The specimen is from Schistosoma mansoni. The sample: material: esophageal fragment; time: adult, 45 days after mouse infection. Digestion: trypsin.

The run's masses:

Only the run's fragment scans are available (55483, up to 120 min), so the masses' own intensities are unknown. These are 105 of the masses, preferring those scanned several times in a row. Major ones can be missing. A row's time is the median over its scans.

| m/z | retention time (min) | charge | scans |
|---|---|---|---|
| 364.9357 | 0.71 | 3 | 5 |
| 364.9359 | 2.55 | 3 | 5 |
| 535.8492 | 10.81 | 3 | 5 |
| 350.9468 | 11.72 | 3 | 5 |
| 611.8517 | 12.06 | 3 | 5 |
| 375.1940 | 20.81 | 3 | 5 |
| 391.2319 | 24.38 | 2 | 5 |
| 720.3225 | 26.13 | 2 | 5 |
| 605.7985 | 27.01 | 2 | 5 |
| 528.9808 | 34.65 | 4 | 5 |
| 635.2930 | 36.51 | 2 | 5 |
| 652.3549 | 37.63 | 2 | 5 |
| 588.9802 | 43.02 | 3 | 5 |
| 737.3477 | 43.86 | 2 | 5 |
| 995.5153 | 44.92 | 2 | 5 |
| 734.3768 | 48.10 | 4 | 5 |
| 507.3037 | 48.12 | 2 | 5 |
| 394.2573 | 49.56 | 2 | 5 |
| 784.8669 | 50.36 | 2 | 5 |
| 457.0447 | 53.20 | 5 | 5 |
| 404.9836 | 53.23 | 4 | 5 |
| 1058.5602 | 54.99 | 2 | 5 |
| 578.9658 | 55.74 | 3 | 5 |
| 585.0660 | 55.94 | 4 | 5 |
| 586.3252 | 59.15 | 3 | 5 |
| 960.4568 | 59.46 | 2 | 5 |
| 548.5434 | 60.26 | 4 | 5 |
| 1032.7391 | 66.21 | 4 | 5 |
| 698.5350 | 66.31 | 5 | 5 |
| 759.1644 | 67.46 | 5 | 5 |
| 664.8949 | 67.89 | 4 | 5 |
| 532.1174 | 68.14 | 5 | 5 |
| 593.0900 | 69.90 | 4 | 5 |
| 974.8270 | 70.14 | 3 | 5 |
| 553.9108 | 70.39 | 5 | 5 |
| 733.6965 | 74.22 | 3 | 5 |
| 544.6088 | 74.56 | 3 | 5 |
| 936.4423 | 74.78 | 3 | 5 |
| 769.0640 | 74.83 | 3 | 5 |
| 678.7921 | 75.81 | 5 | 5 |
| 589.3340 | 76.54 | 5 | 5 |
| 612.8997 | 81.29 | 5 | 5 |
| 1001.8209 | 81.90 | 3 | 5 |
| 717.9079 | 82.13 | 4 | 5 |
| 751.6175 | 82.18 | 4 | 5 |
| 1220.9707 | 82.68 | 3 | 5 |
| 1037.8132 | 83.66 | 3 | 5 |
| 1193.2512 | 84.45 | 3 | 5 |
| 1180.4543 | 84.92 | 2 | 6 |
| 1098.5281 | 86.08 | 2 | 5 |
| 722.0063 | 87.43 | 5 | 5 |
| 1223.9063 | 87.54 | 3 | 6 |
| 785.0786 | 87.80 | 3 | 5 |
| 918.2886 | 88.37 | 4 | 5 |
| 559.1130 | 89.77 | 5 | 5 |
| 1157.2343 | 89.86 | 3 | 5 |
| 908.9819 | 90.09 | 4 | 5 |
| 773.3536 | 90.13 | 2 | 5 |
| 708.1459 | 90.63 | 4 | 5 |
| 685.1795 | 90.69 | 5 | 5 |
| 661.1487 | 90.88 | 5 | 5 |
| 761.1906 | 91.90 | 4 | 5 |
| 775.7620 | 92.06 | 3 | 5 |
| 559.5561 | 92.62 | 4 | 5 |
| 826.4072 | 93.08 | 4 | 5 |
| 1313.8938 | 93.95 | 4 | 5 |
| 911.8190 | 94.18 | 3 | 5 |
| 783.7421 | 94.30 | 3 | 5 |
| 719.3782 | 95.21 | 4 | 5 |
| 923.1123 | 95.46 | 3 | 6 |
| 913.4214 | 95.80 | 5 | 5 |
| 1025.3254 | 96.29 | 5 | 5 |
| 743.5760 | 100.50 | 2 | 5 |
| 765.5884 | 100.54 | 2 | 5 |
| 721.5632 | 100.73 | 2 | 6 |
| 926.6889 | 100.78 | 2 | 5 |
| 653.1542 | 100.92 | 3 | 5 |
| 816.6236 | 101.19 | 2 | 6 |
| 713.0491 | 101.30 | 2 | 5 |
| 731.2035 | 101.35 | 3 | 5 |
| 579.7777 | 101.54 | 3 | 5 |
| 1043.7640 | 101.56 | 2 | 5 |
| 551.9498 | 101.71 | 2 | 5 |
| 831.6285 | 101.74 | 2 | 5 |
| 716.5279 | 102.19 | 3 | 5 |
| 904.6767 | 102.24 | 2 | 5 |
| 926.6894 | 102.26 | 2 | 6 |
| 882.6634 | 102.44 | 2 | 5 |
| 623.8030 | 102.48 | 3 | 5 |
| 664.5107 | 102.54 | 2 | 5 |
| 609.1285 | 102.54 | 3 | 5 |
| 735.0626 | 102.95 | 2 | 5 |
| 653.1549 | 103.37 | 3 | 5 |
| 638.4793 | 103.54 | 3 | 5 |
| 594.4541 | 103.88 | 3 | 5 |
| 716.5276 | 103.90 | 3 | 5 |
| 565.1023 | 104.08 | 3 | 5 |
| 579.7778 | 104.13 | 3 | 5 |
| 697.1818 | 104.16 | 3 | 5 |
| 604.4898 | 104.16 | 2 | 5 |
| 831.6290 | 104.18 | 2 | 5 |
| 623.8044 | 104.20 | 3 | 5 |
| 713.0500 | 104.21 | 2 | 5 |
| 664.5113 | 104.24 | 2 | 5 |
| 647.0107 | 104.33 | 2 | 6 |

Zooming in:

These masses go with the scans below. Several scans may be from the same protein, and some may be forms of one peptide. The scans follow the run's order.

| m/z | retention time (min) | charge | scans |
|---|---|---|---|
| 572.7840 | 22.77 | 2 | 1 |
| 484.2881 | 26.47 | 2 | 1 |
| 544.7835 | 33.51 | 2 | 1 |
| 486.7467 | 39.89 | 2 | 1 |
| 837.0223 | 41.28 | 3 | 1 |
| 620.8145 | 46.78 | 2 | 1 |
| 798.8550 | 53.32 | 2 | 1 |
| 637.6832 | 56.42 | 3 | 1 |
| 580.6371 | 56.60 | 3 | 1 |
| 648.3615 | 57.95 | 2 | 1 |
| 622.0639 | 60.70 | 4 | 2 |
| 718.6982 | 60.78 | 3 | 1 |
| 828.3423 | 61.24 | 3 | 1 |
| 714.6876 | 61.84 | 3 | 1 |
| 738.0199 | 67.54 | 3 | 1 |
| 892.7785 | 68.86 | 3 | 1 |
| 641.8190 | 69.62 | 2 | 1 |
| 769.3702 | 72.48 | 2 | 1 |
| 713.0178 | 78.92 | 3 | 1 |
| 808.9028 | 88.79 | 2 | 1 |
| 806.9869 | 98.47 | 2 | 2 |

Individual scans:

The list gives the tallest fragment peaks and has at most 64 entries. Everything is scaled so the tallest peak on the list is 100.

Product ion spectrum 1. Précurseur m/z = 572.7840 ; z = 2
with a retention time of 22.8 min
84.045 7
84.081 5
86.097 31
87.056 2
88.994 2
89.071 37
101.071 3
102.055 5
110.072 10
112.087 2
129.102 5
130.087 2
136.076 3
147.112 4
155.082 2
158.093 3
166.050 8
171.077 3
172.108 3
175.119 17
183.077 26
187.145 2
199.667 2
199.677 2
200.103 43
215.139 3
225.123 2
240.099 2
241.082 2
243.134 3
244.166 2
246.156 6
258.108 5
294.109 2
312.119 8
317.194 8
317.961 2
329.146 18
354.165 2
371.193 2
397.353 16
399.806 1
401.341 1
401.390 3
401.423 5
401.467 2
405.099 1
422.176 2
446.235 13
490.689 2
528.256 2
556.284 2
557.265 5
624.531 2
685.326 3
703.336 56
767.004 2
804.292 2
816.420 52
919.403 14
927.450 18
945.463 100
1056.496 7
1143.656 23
Fragment ions:
| m/z | ion |
|---|---|
| 175.119 | y1 +R |
| 246.156 | y2 +A |
| 317.194 | y3 +A |
| 446.235 | y4 +E |
| 703.336 | y6 +EQ |
| 816.420 | y7 +L |
| 945.463 | y8 +E |
| 200.103 | b2 +AQ |
| 329.146 | b3 +E |
| 158.093 | y1-NH3 |
| 556.284 | y5-H2O |
| 557.265 | y5-NH3 |
| 685.326 | y6-H2O |
| 927.450 | y8-H2O |
| 1056.496 | y9-NH3 |
| 528.256 | y9-H2O++ |
| 183.077 | b2-NH3 |
| 312.119 | b3-NH3 |
| 172.108 | a2 |
| 215.139 | int(EL-CO) |
| 225.123 | int(EL-H2O) |
| 240.099 | int(QE-H2O) |
| 243.134 | int(EL) |
| 258.108 | int(QE) |
| 371.193 | int(QEL) |
| 84.045 | immonium E-H2O |
| 86.097 | immonium L/I |
| 101.071 | immonium Q |
| 102.055 | immonium E |
| 112.087 | immonium R-NH3 |
Candidates:
- AQELEQEAAR (0.99)

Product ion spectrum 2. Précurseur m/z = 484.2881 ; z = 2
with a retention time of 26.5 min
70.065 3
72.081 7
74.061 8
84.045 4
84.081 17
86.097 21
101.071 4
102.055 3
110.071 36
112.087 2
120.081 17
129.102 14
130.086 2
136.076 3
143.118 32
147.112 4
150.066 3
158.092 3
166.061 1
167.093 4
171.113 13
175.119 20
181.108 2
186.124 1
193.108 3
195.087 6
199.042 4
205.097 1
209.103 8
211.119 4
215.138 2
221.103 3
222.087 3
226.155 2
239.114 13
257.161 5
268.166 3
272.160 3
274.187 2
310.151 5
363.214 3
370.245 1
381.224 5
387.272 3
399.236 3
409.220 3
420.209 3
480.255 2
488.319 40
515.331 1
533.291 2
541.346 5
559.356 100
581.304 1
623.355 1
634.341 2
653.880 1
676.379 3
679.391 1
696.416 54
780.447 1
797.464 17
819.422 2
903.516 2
Fragment ions:
| m/z | ion |
|---|---|
| 175.119 | y1 +R |
| 274.187 | y2 +V |
| 387.272 | y3 +L |
| 488.319 | y4 +T |
| 559.356 | y5 +A |
| 696.416 | y6 +H |
| 797.464 | y7 +T |
| 399.236 | y7++ |
| 171.113 | b2 +GL |
| 272.160 | b3 +T |
| 409.220 | b4 +H |
| 480.255 | b5 +A |
| 581.304 | b6 +T |
| 158.092 | y1-NH3 |
| 257.161 | y2-NH3 |
| 370.245 | y3-NH3 |
| 541.346 | y5-H2O |
| 679.391 | y6-NH3 |
| 676.379 | b7-H2O |
| 143.118 | a2 |
| 381.224 | a4 |
| 181.108 | int(HA-CO) |
| 209.103 | int(HA) |
| 211.119 | int(TH-CO) |
| 215.138 | int(LT) |
| 221.103 | int(TH-H2O) |
| 239.114 | int(TH) |
| 310.151 | int(THA) |
| 72.081 | immonium V |
| 74.061 | immonium T |
| 86.097 | immonium L/I |
| 110.071 | immonium H |
| 112.087 | immonium R-NH3 |
Candidates:
- GLTHATLVR (0.99)

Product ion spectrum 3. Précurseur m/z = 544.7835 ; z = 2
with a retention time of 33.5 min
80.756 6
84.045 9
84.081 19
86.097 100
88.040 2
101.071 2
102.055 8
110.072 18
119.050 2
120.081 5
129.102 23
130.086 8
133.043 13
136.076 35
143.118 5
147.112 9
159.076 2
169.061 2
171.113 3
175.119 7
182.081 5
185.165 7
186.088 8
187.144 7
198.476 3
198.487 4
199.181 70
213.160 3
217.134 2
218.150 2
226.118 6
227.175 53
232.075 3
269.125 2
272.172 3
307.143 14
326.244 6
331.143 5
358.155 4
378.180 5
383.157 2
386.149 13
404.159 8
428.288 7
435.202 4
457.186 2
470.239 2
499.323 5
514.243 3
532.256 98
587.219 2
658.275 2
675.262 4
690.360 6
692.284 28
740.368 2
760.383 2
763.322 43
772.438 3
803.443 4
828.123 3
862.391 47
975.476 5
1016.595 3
Fragment ions:
| m/z | ion |
|---|---|
| 147.112 | y1 +K |
| 307.143 | y2 +C[Carbamidomethyl] |
| 378.180 | y3 +A |
| 435.202 | y4 +G |
| 532.256 | y5 +P |
| 692.284 | y6 +C[Carbamidomethyl] |
| 763.322 | y7 +A |
| 862.391 | y8 +V |
| 975.476 | y9 +L |
| 227.175 | b2 +LL |
| 326.244 | b3 +V |
| 129.102 | y1-H2O |
| 130.086 | y1-NH3 |
| 675.262 | y6-NH3 |
| 199.181 | a2 |
| 143.118 | int(VA-CO) |
| 171.113 | int(VA) |
| 185.165 | int(LV-CO) |
| 213.160 | int(LV) |
| 226.118 | int(PGA) |
| 232.075 | int(AC[Carbamidomethyl]) |
| 331.143 | int(VAC[Carbamidomethyl]) |
| 386.149 | int(AC[Carbamidomethyl]PG) |
| 84.081 | immonium K-NH3 |
| 86.097 | immonium L/I |
| 133.043 | immonium C(cam) |
Candidates:
- LLVAC[Carbamidomethyl]PGAC[Carbamidomethyl]K (0.99)

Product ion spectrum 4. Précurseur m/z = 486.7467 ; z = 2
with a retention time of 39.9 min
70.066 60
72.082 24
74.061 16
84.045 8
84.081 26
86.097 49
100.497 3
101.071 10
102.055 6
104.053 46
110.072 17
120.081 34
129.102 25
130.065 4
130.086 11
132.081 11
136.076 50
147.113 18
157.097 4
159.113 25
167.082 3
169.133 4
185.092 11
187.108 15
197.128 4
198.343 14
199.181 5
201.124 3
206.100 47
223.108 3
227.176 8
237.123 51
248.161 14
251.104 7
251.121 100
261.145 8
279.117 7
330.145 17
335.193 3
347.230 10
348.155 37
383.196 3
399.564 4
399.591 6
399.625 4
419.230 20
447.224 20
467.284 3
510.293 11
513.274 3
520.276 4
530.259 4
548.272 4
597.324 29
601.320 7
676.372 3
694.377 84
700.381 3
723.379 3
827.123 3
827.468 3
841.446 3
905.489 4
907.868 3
Fragment ions:
| m/z | ion |
|---|---|
| 147.113 | y1 +K |
| 248.161 | y2 +T |
| 347.230 | y3 +V |
| 510.293 | y4 +Y |
| 597.324 | y5 +S |
| 694.377 | y6 +P |
| 841.446 | y7 +F |
| 279.117 | b2 +MF |
| 129.102 | y1-H2O |
| 130.086 | y1-NH3 |
| 676.372 | y6-H2O |
| 251.121 | a2 |
| 157.097 | int(PS-CO) |
| 167.082 | int(PS-H2O) |
| 185.092 | int(PS) |
| 201.124 | int(VT) |
| 223.108 | int(SY-CO) |
| 251.104 | int(SY) |
| 330.145 | int(PSY-H2O) |
| 348.155 | int(PSY) |
| 447.224 | int(PSYV) |
| 548.272 | int(PSYVT) |
| 70.066 | immonium P |
| 72.082 | immonium V |
| 74.061 | immonium T |
| 84.081 | immonium K-NH3 |
| 104.053 | immonium M |
| 120.081 | immonium F |
| 136.076 | immonium Y |
Candidates:
- MFPSYVTK (0.99)

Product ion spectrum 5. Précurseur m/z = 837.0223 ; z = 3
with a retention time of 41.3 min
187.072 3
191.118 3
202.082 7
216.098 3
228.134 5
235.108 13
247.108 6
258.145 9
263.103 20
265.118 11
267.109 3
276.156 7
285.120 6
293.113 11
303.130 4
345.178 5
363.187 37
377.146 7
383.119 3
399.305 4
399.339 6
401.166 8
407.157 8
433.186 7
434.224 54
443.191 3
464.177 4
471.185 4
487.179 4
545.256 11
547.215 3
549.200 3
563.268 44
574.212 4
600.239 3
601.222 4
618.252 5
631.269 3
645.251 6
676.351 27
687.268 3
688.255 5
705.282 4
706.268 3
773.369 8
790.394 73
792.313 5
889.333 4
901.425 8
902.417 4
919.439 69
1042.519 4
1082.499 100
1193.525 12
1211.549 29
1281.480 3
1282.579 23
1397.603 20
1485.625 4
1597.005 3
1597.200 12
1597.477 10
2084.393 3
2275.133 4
Fragment ions:
| m/z | ion |
|---|---|
| 276.156 | y2 +EK |
| 363.187 | y3 +S |
| 434.224 | y4 +A |
| 563.268 | y5 +E |
| 676.351 | y6 +L |
| 790.394 | y7 +N |
| 919.439 | y8 +E |
| 1082.499 | y9 +Y |
| 1211.549 | y10 +E |
| 1282.579 | y11 +A |
| 1397.603 | y12 +D |
| 263.103 | b2 +FD |
| 377.146 | b3 +N |
| 464.177 | b4 +S |
| 258.145 | y2-H2O |
| 345.178 | y3-H2O |
| 545.256 | y5-H2O |
| 773.369 | y7-NH3 |
| 901.425 | y8-H2O |
| 902.417 | y8-NH3 |
| 1193.525 | y10-H2O |
| 547.215 | b5-H2O |
| 618.252 | b6-H2O |
| 705.282 | b7-H2O |
| 706.268 | b7-NH3 |
| 792.313 | b8-H2O |
| 1281.480 | b13-NH3 |
| 235.108 | a2 |
| 187.072 | int(DA) |
| 202.082 | int(NS) |
| 216.098 | int(NT) |
| 228.134 | int(NL) |
| 265.118 | int(EY-CO) |
| 285.120 | int(NST-H2O) |
| 293.113 | int(EY) |
| 303.130 | int(NST) |
| 407.157 | int(YEN) |
Candidates:
- FDNSTASSNTSDAEYENLEASEK (0.99)

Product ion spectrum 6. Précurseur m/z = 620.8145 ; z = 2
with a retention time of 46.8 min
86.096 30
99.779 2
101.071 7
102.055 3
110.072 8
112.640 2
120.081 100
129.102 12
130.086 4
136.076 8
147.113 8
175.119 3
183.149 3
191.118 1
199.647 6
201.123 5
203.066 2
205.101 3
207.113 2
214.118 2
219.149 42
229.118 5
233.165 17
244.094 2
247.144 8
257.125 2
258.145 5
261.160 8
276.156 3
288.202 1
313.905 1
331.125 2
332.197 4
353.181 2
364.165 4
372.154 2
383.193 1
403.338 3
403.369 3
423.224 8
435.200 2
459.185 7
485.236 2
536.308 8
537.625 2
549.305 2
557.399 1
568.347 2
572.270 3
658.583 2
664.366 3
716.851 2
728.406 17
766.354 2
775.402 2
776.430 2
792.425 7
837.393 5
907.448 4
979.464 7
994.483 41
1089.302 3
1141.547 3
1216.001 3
Fragment ions:
| m/z | ion |
|---|---|
| 147.113 | y1 +K |
| 276.156 | y2 +E |
| 423.224 | y3 +F |
| 536.308 | y4 +L |
| 664.366 | y5 +Q |
| 792.425 | y6 +Q |
| 907.448 | y7 +D |
| 994.483 | y8 +S |
| 1141.547 | y9 +F |
| 247.144 | b2 +VF |
| 129.102 | y1-H2O |
| 130.086 | y1-NH3 |
| 258.145 | y2-H2O |
| 775.402 | y6-NH3 |
| 219.149 | a2 |
| 203.066 | int(SD) |
| 244.094 | int(DQ) |
| 257.125 | int(QQ) |
| 331.125 | int(SDQ) |
| 372.154 | int(DQQ) |
| 459.185 | int(SDQQ) |
| 485.236 | int(DQQL) |
| 86.096 | immonium L/I |
| 101.071 | immonium Q |
| 102.055 | immonium E |
| 120.081 | immonium F |
Candidates:
- VFSDQQLFEK (0.99)
Looks chimeric with: FIAAAFPSAC[Carbamidomethyl]GK (2+), giving b2 261.160, b3 332.197, y3 364.165, y4 435.200, y7 766.354, y8 837.393, y10 979.464

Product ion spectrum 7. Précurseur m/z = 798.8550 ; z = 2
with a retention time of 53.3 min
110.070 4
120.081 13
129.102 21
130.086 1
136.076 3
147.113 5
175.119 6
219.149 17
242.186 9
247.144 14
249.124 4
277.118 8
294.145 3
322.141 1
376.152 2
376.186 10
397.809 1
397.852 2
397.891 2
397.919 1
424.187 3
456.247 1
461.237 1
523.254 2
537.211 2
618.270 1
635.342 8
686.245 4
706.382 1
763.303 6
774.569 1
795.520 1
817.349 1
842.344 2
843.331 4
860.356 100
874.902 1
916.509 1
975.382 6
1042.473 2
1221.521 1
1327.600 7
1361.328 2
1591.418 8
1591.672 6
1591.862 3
Fragment ions:
| m/z | ion |
|---|---|
| 175.119 | y1 +R |
| 537.211 | y4 +C[Carbamidomethyl]SD |
| 763.303 | y6 +PE |
| 860.356 | y7 +P |
| 975.382 | y8 +D |
| 1221.521 | y10 +FV |
| 247.144 | b2 +VF |
| 376.186 | b3 +E |
| 523.254 | b4 +F |
| 842.344 | y7-H2O |
| 843.331 | y7-NH3 |
| 219.149 | a2 |
| 249.124 | int(FE-CO) |
| 277.118 | int(FE) |
| 424.187 | int(FEF) |
| 686.245 | int(PPEC[Carbamidomethyl]SD) |
| 120.081 | immonium F |
Candidates:
- VFEFVDPPEC[Carbamidomethyl]SDR (0.99)

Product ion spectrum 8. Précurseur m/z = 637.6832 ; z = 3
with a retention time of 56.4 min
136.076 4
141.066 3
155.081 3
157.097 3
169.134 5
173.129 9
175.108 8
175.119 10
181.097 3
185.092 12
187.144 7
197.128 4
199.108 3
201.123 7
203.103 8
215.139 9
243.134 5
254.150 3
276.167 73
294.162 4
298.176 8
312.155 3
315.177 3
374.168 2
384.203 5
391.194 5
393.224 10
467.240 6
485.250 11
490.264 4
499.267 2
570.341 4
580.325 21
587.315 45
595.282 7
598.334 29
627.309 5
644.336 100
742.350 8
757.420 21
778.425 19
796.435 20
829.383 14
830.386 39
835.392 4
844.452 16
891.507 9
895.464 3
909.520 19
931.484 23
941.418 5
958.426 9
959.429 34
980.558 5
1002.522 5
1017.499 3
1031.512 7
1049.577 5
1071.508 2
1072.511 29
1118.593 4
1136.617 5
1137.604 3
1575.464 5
Fragment ions:
| m/z | ion |
|---|---|
| 175.119 | y1 +R |
| 276.167 | y2 +T |
| 391.194 | y3 +D |
| 490.264 | y4 +V |
| 587.315 | y5 +P |
| 294.162 | y5++ |
| 644.336 | y6 +G |
| 757.420 | y7 +L |
| 844.452 | y8 +S |
| 931.484 | y9 +S |
| 1002.522 | y10 +A |
| 384.203 | b3 +VFH |
| 485.250 | b4 +T |
| 598.334 | b5 +L |
| 796.435 | b7 +PT |
| 909.520 | b8 +L |
| 980.558 | b9 +A |
| 374.168 | y3-NH3 |
| 627.309 | y6-NH3 |
| 467.240 | b4-H2O |
| 580.325 | b5-H2O |
| 778.425 | b7-H2O |
| 891.507 | b8-H2O |
| 1049.577 | b10-H2O |
| 1136.617 | b11-H2O |
| 570.341 | a5 |
| 155.081 | int(GP) |
| 169.134 | int(PV-CO) |
| 173.129 | int(SL-CO) |
| 181.097 | int(PT-H2O) |
| 187.144 | int(TL-CO) |
| 197.128 | int(PV) |
| 199.108 | int(PT) |
| 201.123 | int(SL) |
| 215.139 | int(TL) |
| 254.150 | int(GPV) |
| 312.155 | int(PVD) |
| 499.267 | int(FHTL) |
Candidates:
- VFHTLPTLASSLGPVDTR (0.99)

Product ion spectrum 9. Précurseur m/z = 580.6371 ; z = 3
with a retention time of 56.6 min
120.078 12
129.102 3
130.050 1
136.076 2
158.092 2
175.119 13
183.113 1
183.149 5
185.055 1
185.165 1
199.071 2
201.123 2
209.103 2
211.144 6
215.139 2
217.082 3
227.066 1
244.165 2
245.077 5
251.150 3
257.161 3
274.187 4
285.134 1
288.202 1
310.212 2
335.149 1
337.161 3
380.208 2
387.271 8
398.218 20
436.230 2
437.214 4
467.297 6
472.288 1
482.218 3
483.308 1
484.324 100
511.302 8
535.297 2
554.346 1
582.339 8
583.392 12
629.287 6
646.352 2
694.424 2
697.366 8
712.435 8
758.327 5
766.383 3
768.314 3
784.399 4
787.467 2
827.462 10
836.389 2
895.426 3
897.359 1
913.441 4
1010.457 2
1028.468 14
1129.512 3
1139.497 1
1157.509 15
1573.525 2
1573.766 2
Fragment ions:
| m/z | ion |
|---|---|
| 175.119 | y1 +R |
| 274.187 | y2 +V |
| 387.271 | y3 +L |
| 484.324 | y4 +P |
| 583.392 | y5 +V |
| 712.435 | y6 +E |
| 827.462 | y7 +D |
| 398.218 | b3 +LFH |
| 511.302 | b4 +L |
| 582.339 | b5 +A |
| 697.366 | b6 +D |
| 784.399 | b7 +S |
| 913.441 | b8 +E |
| 1028.468 | b9 +D |
| 1157.509 | b10 +E |
| 158.092 | y1-NH3 |
| 257.161 | y2-NH3 |
| 467.297 | y4-NH3 |
| 694.424 | y6-H2O |
| 380.208 | b3-H2O |
| 766.383 | b7-H2O |
| 895.426 | b8-H2O |
| 1010.457 | b9-H2O |
| 1139.497 | b10-H2O |
| 483.308 | a4 |
| 554.346 | a5 |
| 1129.512 | a10 |
| 183.149 | int(PL-CO) |
| 199.071 | int(SE-H2O) |
| 211.144 | int(PL) |
| 217.082 | int(SE) |
| 227.066 | int(ED-H2O) |
| 245.077 | int(ED) |
| 251.150 | int(HL) |
| 285.134 | int(FH) |
| 310.212 | int(VPL) |
| 437.214 | int(HLAD) |
Candidates:
- LFHLADSEDEVPLVR (0.99)
Looks chimeric with: AHQVVEDGFEFFC[Carbamidomethyl]R (3+), giving b2 209.103, y2 335.149, b3 337.161, b4 436.230, y3 482.218, b5 535.297, y4 629.287, y5 758.327, b8 836.389

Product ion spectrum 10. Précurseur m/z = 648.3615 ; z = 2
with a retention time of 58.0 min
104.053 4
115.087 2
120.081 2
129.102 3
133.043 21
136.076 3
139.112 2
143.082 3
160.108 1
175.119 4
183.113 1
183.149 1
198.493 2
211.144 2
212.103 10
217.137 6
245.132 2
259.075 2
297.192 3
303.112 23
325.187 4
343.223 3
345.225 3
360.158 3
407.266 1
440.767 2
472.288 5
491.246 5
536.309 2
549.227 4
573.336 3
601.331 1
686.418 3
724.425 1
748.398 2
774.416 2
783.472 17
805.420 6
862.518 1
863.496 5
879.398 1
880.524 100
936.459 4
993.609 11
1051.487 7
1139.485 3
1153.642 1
Fragment ions:
| m/z | ion |
|---|---|
| 175.119 | y1 +R |
| 345.225 | y3 +LG |
| 573.336 | y5 +VE |
| 686.418 | y6 +L |
| 783.472 | y7 +P |
| 880.524 | y8 +P |
| 440.767 | y8++ |
| 993.609 | y9 +L |
| 1153.642 | y10 +C[Carbamidomethyl] |
| 143.082 | b2 +AA |
| 303.112 | b3 +C[Carbamidomethyl] |
| 862.518 | y8-H2O |
| 863.496 | y8-NH3 |
| 115.087 | a2 |
| 183.149 | int(LP-CO) |
| 211.144 | int(LP) |
| 407.266 | int(PPLV) |
| 536.309 | int(PPLVE) |
| 133.043 | immonium C(cam) |
Candidates:
- AAC[Carbamidomethyl]LPPLVELGR (0.99)

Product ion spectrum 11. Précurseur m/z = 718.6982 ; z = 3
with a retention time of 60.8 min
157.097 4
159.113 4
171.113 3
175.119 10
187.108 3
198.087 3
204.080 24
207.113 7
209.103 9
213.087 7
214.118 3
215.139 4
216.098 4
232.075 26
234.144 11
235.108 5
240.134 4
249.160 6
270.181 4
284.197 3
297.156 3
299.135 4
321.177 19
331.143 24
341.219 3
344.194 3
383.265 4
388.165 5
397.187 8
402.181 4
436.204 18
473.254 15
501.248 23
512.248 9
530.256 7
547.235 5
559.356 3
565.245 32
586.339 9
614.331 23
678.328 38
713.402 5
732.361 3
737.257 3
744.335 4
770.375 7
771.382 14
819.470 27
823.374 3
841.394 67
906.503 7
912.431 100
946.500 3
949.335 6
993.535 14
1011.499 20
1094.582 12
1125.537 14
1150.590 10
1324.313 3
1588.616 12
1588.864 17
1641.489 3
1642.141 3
Fragment ions:
| m/z | ion |
|---|---|
| 234.144 | y2 +SK |
| 321.177 | y3 +S |
| 436.204 | y4 +D |
| 565.245 | y5 +E |
| 678.328 | y6 +I |
| 841.394 | y7 +Y |
| 912.431 | y8 +A |
| 1011.499 | y9 +V |
| 1125.537 | y10 +N |
| 232.075 | b2 +C[Carbamidomethyl]A |
| 331.143 | b3 +V |
| 388.165 | b4 +G |
| 501.248 | b5 +L |
| 614.331 | b6 +I |
| 713.402 | b7 +V |
| 547.235 | y5-H2O |
| 204.080 | a2 |
| 473.254 | a5 |
| 586.339 | a6 |
| 157.097 | int(VG) |
| 171.113 | int(AV) |
| 198.087 | int(TN-H2O) |
| 207.113 | int(AY-CO) |
| 214.118 | int(NV) |
| 216.098 | int(TN) |
| 235.108 | int(AY) |
| 270.181 | int(VGL) |
| 284.197 | int(GLI) |
| 341.219 | int(AVGL) |
| 383.265 | int(VGLI) |
Candidates:
- C[Carbamidomethyl]AVGLIVGTGTNVAYIEDSSK (0.99)

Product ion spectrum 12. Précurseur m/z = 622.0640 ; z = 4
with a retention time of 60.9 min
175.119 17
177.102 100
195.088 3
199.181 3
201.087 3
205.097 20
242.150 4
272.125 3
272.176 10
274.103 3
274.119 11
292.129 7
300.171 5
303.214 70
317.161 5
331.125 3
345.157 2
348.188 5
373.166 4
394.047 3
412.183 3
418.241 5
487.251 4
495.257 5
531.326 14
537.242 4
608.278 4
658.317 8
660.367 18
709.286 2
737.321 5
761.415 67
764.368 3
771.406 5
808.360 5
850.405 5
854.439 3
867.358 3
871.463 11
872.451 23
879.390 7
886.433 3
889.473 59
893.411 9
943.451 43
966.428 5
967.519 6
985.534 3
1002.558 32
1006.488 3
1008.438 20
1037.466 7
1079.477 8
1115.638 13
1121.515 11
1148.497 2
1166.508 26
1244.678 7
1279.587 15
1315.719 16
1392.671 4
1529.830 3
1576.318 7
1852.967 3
Fragment ions:
| m/z | ion |
|---|---|
| 175.119 | y1 +R |
| 303.214 | y2 +K |
| 418.241 | y3 +D |
| 531.326 | y4 +L |
| 660.367 | y5 +E |
| 761.415 | y6 +T |
| 889.473 | y7 +Q |
| 1002.558 | y8 +L |
| 1115.638 | y9 +L |
| 1244.678 | y10 +E |
| 1315.719 | y11 +A |
| 205.097 | b2 +GF |
| 292.129 | b3 +S |
| 871.463 | y7-H2O |
| 872.451 | y7-NH3 |
| 985.534 | y8-NH3 |
| 274.119 | b3-H2O |
| 345.157 | b4-H2O |
| 177.102 | a2 |
| 195.088 | int(GH) |
| 201.087 | int(AE) |
| 242.150 | int(LQ) |
| 272.125 | int(DGV) |
| 274.103 | int(SAD) |
| 331.125 | int(SADG) |
Candidates:
- GFSADGVEGHNVAELLQTELDKR (0.99)

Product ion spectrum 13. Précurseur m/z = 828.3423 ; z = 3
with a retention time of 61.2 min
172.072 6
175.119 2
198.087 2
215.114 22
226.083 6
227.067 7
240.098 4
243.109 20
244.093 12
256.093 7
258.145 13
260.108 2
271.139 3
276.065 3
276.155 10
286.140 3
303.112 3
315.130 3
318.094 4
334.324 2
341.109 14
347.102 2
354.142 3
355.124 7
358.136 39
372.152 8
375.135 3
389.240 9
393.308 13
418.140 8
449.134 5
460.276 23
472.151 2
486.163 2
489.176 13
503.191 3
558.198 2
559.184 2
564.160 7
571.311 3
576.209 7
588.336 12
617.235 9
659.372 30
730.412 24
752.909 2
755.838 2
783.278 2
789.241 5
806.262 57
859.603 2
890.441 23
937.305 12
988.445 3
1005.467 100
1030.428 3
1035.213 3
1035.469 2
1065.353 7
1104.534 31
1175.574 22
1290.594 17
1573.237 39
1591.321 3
Fragment ions: -
Candidates: no reliable match

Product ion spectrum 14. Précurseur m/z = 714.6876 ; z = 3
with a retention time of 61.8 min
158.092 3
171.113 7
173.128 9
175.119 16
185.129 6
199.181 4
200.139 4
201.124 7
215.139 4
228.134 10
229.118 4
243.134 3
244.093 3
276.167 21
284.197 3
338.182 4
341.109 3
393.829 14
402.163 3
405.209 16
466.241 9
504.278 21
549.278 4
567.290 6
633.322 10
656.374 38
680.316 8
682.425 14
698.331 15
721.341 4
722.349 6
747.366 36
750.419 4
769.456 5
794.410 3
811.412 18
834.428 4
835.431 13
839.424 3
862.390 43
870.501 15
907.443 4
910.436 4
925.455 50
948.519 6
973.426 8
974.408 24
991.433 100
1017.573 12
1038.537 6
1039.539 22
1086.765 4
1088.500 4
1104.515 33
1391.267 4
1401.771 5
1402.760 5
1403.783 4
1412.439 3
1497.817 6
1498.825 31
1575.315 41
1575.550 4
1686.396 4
Fragment ions:
| m/z | ion |
|---|---|
| 175.119 | y1 +R |
| 276.167 | y2 +T |
| 405.209 | y3 +E |
| 504.278 | y4 +V |
| 633.322 | y5 +E |
| 747.366 | y6 +N |
| 862.390 | y7 +D |
| 991.433 | y8 +E |
| 1104.515 | y9 +L |
| 201.124 | b2 +SL |
| 338.182 | b3 +H |
| 466.241 | b4 +Q |
| 567.290 | b5 +T |
| 698.331 | b6 +M |
| 811.412 | b7 +L |
| 925.455 | b8 +N |
| 1038.537 | b9 +L |
| 158.092 | y1-NH3 |
| 973.426 | y8-H2O |
| 974.408 | y8-NH3 |
| 549.278 | b5-H2O |
| 680.316 | b6-H2O |
| 907.443 | b8-H2O |
| 173.128 | a2 |
| 200.139 | int(LN-CO) |
| 215.139 | int(LE-CO) |
| 228.134 | int(LN) |
| 229.118 | int(EV) |
| 243.134 | int(LE) |
| 244.093 | int(NE) |
Candidates:
- SLHQTMLNLLEDNEVETR (0.99)

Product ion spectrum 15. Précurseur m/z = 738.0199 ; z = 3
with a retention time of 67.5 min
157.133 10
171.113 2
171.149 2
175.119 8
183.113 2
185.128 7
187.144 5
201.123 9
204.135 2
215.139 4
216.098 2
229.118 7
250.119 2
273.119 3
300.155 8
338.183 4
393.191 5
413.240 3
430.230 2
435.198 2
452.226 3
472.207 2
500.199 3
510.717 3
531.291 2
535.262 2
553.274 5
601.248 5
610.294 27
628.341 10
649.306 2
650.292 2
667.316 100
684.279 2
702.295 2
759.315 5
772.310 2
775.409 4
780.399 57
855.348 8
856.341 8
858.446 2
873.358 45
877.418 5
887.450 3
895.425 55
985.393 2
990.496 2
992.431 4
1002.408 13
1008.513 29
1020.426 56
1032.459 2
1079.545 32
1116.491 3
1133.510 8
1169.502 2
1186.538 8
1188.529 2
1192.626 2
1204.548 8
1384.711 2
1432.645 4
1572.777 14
Fragment ions:
| m/z | ion |
|---|---|
| 175.119 | y1 +R |
| 338.183 | y2 +Y |
| 452.226 | y3 +N |
| 553.274 | y4 +T |
| 610.294 | y5 +G |
| 667.316 | y6 +G |
| 780.399 | y7 +L |
| 895.425 | y8 +D |
| 1008.513 | y9 +L |
| 1079.545 | y10 +A |
| 1192.626 | y11 +L |
| 472.207 | b5 |
| 601.248 | b6 +E |
| 702.295 | b7 +T |
| 759.315 | b8 +G |
| 873.358 | b9 +N |
| 1020.426 | b10 +F |
| 1133.510 | b11 +L |
| 1204.548 | b12 +A |
| 1432.645 | b14 +LD |
| 435.198 | y3-NH3 |
| 535.262 | y4-H2O |
| 649.306 | y6-H2O |
| 650.292 | y6-NH3 |
| 877.418 | y8-H2O |
| 990.496 | y9-H2O |
| 684.279 | b7-H2O |
| 855.348 | b9-H2O |
| 856.341 | b9-NH3 |
| 1002.408 | b10-H2O |
| 1116.491 | b11-NH3 |
| 1186.538 | b12-H2O |
| 171.113 | a2 |
| 992.431 | a10 |
| 157.133 | int(LA-CO) |
| 185.128 | int(LA) |
| 201.123 | int(LD-CO) |
| 216.098 | int(TN) |
| 229.118 | int(LD) |
| 273.119 | int(TGN) |
| 300.155 | int(ALD) |
| 413.240 | int(LALD) |
| 500.199 | int(PN[Deamidated]GTE) |
Candidates:
- TPN[Deamidated]GTETGNFLALDLGGTNYR (0.90)

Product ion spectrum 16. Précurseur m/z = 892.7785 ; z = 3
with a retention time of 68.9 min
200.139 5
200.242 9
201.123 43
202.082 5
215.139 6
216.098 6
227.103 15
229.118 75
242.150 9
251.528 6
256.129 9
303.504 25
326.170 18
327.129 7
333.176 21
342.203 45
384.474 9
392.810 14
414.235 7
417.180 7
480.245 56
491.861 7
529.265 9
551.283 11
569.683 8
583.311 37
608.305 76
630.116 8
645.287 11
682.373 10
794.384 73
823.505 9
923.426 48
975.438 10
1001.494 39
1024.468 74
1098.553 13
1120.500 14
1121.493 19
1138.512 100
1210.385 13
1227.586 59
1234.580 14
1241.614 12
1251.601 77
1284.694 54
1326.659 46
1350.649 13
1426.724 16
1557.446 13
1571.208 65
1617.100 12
Fragment ions:
| m/z | ion |
|---|---|
| 333.176 | y3 +GEK |
| 480.245 | y4 +F |
| 551.283 | y5 +A |
| 608.305 | y6 +G |
| 794.384 | y7 +W |
| 923.426 | y8 +E |
| 1024.468 | y9 +T |
| 1138.512 | y10 +N |
| 1251.601 | y11 +I |
| 229.118 | b2 +VE |
| 342.203 | b3 +L |
| 645.287 | b6 +MDG |
| 1001.494 | b9 +VKE |
| 1098.553 | b10 +P |
| 1227.586 | b11 +E |
| 1326.659 | b12 +V |
| 1120.500 | y10-H2O |
| 1121.493 | y10-NH3 |
| 1234.580 | y11-NH3 |
| 201.123 | a2 |
| 216.098 | int(NT) |
| 227.103 | int(EP) |
| 326.170 | int(PEV) |
| 414.235 | int(GVKE) |
| 417.180 | int(TEW) |
Candidates:
- VELMDGVKEPEVVINTEWGAFGEK (0.99)

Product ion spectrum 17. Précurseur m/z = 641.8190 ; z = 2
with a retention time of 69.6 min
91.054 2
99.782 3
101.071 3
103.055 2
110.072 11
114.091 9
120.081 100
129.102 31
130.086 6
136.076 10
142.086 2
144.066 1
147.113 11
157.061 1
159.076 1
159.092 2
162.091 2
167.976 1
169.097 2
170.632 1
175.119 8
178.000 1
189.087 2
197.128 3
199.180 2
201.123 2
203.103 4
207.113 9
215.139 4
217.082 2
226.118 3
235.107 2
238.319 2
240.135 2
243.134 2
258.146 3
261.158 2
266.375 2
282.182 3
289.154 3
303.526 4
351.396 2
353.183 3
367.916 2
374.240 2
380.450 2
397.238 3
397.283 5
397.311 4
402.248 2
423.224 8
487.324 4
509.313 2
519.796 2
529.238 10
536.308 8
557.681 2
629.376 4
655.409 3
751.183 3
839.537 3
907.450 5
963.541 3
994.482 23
Compared with scan 6, this peptide measures about 42.01 Da heavier. Recurring here: scan 6's y1, y3, y4, y7 and y8. Moved by the same mass: scan 6's b2 to 289.154.
Fragment ions:
| m/z | ion |
|---|---|
| 147.113 | y1 +K |
| 423.224 | y3 +FE |
| 536.308 | y4 +L |
| 907.450 | y7 +DQQ |
| 994.482 | y8 +S |
| 142.086 | b1 +[Acetyl]-V |
| 289.154 | b2 +F |
| 129.102 | y1-H2O |
| 130.086 | y1-NH3 |
| 258.146 | y2-H2O |
| 114.091 | a1 |
| 261.158 | a2 |
| 207.113 | int(FS-CO) |
| 235.107 | int(FS) |
| 101.071 | immonium Q |
| 120.081 | immonium F |
Candidates:
- [Acetyl]-VFSDQQLFEK (0.99)

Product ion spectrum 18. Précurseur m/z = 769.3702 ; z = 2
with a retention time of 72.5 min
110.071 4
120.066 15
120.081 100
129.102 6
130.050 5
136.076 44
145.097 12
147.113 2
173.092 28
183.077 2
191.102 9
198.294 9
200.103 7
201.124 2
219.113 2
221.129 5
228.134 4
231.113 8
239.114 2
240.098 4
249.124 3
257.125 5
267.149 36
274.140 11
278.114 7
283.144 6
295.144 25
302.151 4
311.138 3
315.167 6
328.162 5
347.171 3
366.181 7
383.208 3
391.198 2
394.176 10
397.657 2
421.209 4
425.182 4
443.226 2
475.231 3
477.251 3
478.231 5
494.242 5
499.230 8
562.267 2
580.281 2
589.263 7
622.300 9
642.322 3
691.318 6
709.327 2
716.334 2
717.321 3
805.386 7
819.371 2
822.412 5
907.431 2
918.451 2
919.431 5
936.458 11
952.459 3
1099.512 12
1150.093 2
Fragment ions:
| m/z | ion |
|---|---|
| 120.066 | y1 +T |
| 191.102 | y2 +A |
| 716.334 | y6 |
| 295.144 | b2 +FF |
| 366.181 | b3 +A |
| 494.242 | b4 +Q |
| 622.300 | b5 +Q |
| 709.327 | b6 +S |
| 822.412 | b7 +L |
| 936.458 | b8 +N |
| 1099.512 | b9 +Y |
| 173.092 | y2-H2O |
| 274.140 | y3-H2O |
| 421.209 | y4-H2O |
| 691.318 | b6-H2O |
| 805.386 | b7-NH3 |
| 918.451 | b8-H2O |
| 919.431 | b8-NH3 |
| 267.149 | a2 |
| 200.103 | int(AQ) |
| 201.124 | int(SL) |
| 219.113 | int(FA) |
| 221.129 | int(FT-CO) |
| 228.134 | int(LN) |
| 231.113 | int(FT-H2O) |
| 249.124 | int(FT) |
| 257.125 | int(QQ) |
| 278.114 | int(NY) |
| 283.144 | int(YF-CO) |
| 311.138 | int(YF) |
| 315.167 | int(SLN) |
| 328.162 | int(AQQ) |
| 347.171 | int(FAQ) |
| 391.198 | int(LNY) |
| 425.182 | int(NYF) |
| 443.226 | int(QSLN) |
| 475.231 | int(FAQQ) |
| 478.231 | int(SLNY) |
| 120.081 | immonium F |
| 136.076 | immonium Y |
Candidates:
- FFAQQSLNYFTAT (0.99)

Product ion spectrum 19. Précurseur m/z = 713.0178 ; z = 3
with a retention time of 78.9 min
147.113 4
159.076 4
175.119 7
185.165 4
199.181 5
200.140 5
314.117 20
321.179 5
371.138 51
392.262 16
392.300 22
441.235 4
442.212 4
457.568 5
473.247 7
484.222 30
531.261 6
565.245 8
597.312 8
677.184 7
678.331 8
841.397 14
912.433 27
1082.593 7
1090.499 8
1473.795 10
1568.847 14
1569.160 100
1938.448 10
Compared with scan 11, the neutral mass is about 17.04 Da lighter. The peaks in common include scan 11's y3, y5, y6, y7 and y8.
Fragment ions:
| m/z | ion |
|---|---|
| 147.113 | y1 +K |
| 321.179 | y3 +SS |
| 565.245 | y5 +ED |
| 678.331 | y6 +I |
| 841.397 | y7 +Y |
| 912.433 | y8 +A |
| 314.117 | b3 +C[Pyro-carbamidomethyl]AV |
| 371.138 | b4 +G |
| 484.222 | b5 +L |
| 597.312 | b6 +I |
| 159.076 | int(GT) |
Candidates:
- C[Pyro-carbamidomethyl]AVGLIVGTGTNVAYIEDSSK (0.70)

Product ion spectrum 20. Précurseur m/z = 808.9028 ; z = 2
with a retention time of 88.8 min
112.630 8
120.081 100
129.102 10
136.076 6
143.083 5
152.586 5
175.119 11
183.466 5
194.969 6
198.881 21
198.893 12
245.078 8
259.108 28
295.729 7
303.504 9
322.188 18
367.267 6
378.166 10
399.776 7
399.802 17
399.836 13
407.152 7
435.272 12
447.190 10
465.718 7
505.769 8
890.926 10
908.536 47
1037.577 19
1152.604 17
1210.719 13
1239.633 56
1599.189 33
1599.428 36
Fragment ions:
| m/z | ion |
|---|---|
| 175.119 | y1 +R |
| 322.188 | y2 +F |
| 435.272 | y3 +I |
| 908.536 | y7 |
| 1037.577 | y8 +E |
| 1152.604 | y9 +D |
| 1239.633 | y10 +S |
| 378.166 | b3 +[Acetyl]-SFT |
| 259.108 | b2-H2O |
| 447.190 | b4-H2O |
| 245.078 | int(DE) |
| 120.081 | immonium F |
Candidates:
- [Acetyl]-SFTSDEVNFLIFR (0.99)

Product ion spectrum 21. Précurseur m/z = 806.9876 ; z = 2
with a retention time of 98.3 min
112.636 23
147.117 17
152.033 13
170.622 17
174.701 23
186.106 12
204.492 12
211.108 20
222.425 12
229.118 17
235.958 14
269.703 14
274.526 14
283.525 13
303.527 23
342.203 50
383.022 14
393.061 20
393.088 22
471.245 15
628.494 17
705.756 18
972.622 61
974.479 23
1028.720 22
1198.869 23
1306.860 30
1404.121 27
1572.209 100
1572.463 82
Fragment ions:
| m/z | ion |
|---|---|
| 972.622 | y8 |
| 229.118 | b2 +[Acetyl]-SV |
| 342.203 | b3 +L |
| 471.245 | b4 +E |
| 211.108 | b2-H2O |
Candidates:
- [Acetyl]-SVLEAVLQTLKTLR (0.90)

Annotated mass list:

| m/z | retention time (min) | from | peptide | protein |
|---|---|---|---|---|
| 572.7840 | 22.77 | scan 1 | AQELEQEAAR | Septin-7.2 (G4VAK1) |
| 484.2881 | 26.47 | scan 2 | GLTHATLVR | Hexokinase (Q26609) |
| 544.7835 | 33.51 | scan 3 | LLVAC[Carbamidomethyl]PGAC[Carbamidomethyl]K | Serine/threonine-protein phosphatase 4 regulatory subunit 4-like (A0A5K4F325) |
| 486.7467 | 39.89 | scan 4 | MFPSYVTK | Hexokinase (Q26609) |
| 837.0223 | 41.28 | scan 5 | FDNSTASSNTSDAEYENLEASEK | Serine/threonine-protein phosphatase 4 regulatory subunit 4-like (A0A5K4F325) |
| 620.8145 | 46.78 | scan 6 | VFSDQQLFEK | Hexokinase (Q26609) |
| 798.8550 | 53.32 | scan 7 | VFEFVDPPEC[Carbamidomethyl]SDR | Septin-7.2 (G4VAK1) |
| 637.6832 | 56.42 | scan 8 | VFHTLPTLASSLGPVDTR | Serine/threonine-protein phosphatase 4 regulatory subunit 4-like (A0A5K4F325) |
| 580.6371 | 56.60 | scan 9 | LFHLADSEDEVPLVR | Serine/threonine-protein phosphatase 4 regulatory subunit 4-like (A0A5K4F325) |
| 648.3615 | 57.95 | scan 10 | AAC[Carbamidomethyl]LPPLVELGR | Serine/threonine-protein phosphatase 4 regulatory subunit 4-like (A0A5K4F325) |
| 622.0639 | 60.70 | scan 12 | GFSADGVEGHNVAELLQTELDKR | Hexokinase (Q26609) |
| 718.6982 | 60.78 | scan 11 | C[Carbamidomethyl]AVGLIVGTGTNVAYIEDSSK | Hexokinase (Q26609) |
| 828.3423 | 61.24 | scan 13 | unknown | - |
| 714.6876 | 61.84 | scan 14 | SLHQTMLNLLEDNEVETR | Serine/threonine-protein phosphatase 4 regulatory subunit 4-like (A0A5K4F325) |
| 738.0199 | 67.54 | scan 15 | TPN[Deamidated]GTETGNFLALDLGGTNYR | Hexokinase (Q26609) |
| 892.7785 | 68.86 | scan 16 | VELMDGVKEPEVVINTEWGAFGEK | Hexokinase (Q26609) |
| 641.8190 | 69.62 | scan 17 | [Acetyl]-VFSDQQLFEK | Hexokinase (Q26609) |
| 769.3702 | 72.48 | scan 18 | FFAQQSLNYFTAT | Serine/threonine-protein phosphatase 4 regulatory subunit 4-like (A0A5K4F325) |
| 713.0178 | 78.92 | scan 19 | C[Pyro-carbamidomethyl]AVGLIVGTGTNVAYIEDSSK (uncertain) | Hexokinase (Q26609), if the peptide is right |
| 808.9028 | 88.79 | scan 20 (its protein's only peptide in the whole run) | [Acetyl]-SFTSDEVNFLIFR | Transducin beta-like (G4M196) (rests on one peptide) |
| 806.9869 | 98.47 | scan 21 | [Acetyl]-SVLEAVLQTLKTLR | Serine/threonine-protein phosphatase 4 regulatory subunit 4-like (A0A5K4F325) |

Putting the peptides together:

- Scans 1 and 7: 2 peptides of Septin-7.2 (G4VAK1). These scans cover residues 261-273 and 434-443 of its 498 residues.
- Scans 2, 4, 6, 11, 12, 15, 16 and 17: 7 peptides of Hexokinase (Q26609). These scans cover residues 2-11, 53-81, 151-159, 163-185 and 212-256 of its 451 residues. Scan 19 may belong here too.
- Scans 3, 5, 8, 9, 10, 14, 18 and 21: 8 peptides of Serine/threonine-protein phosphatase 4 regulatory subunit 4-like (A0A5K4F325). These scans cover residues 2-38, 41-58, 187-201, 240-251, 302-319, 485-494 and 737-749 of its 749 residues.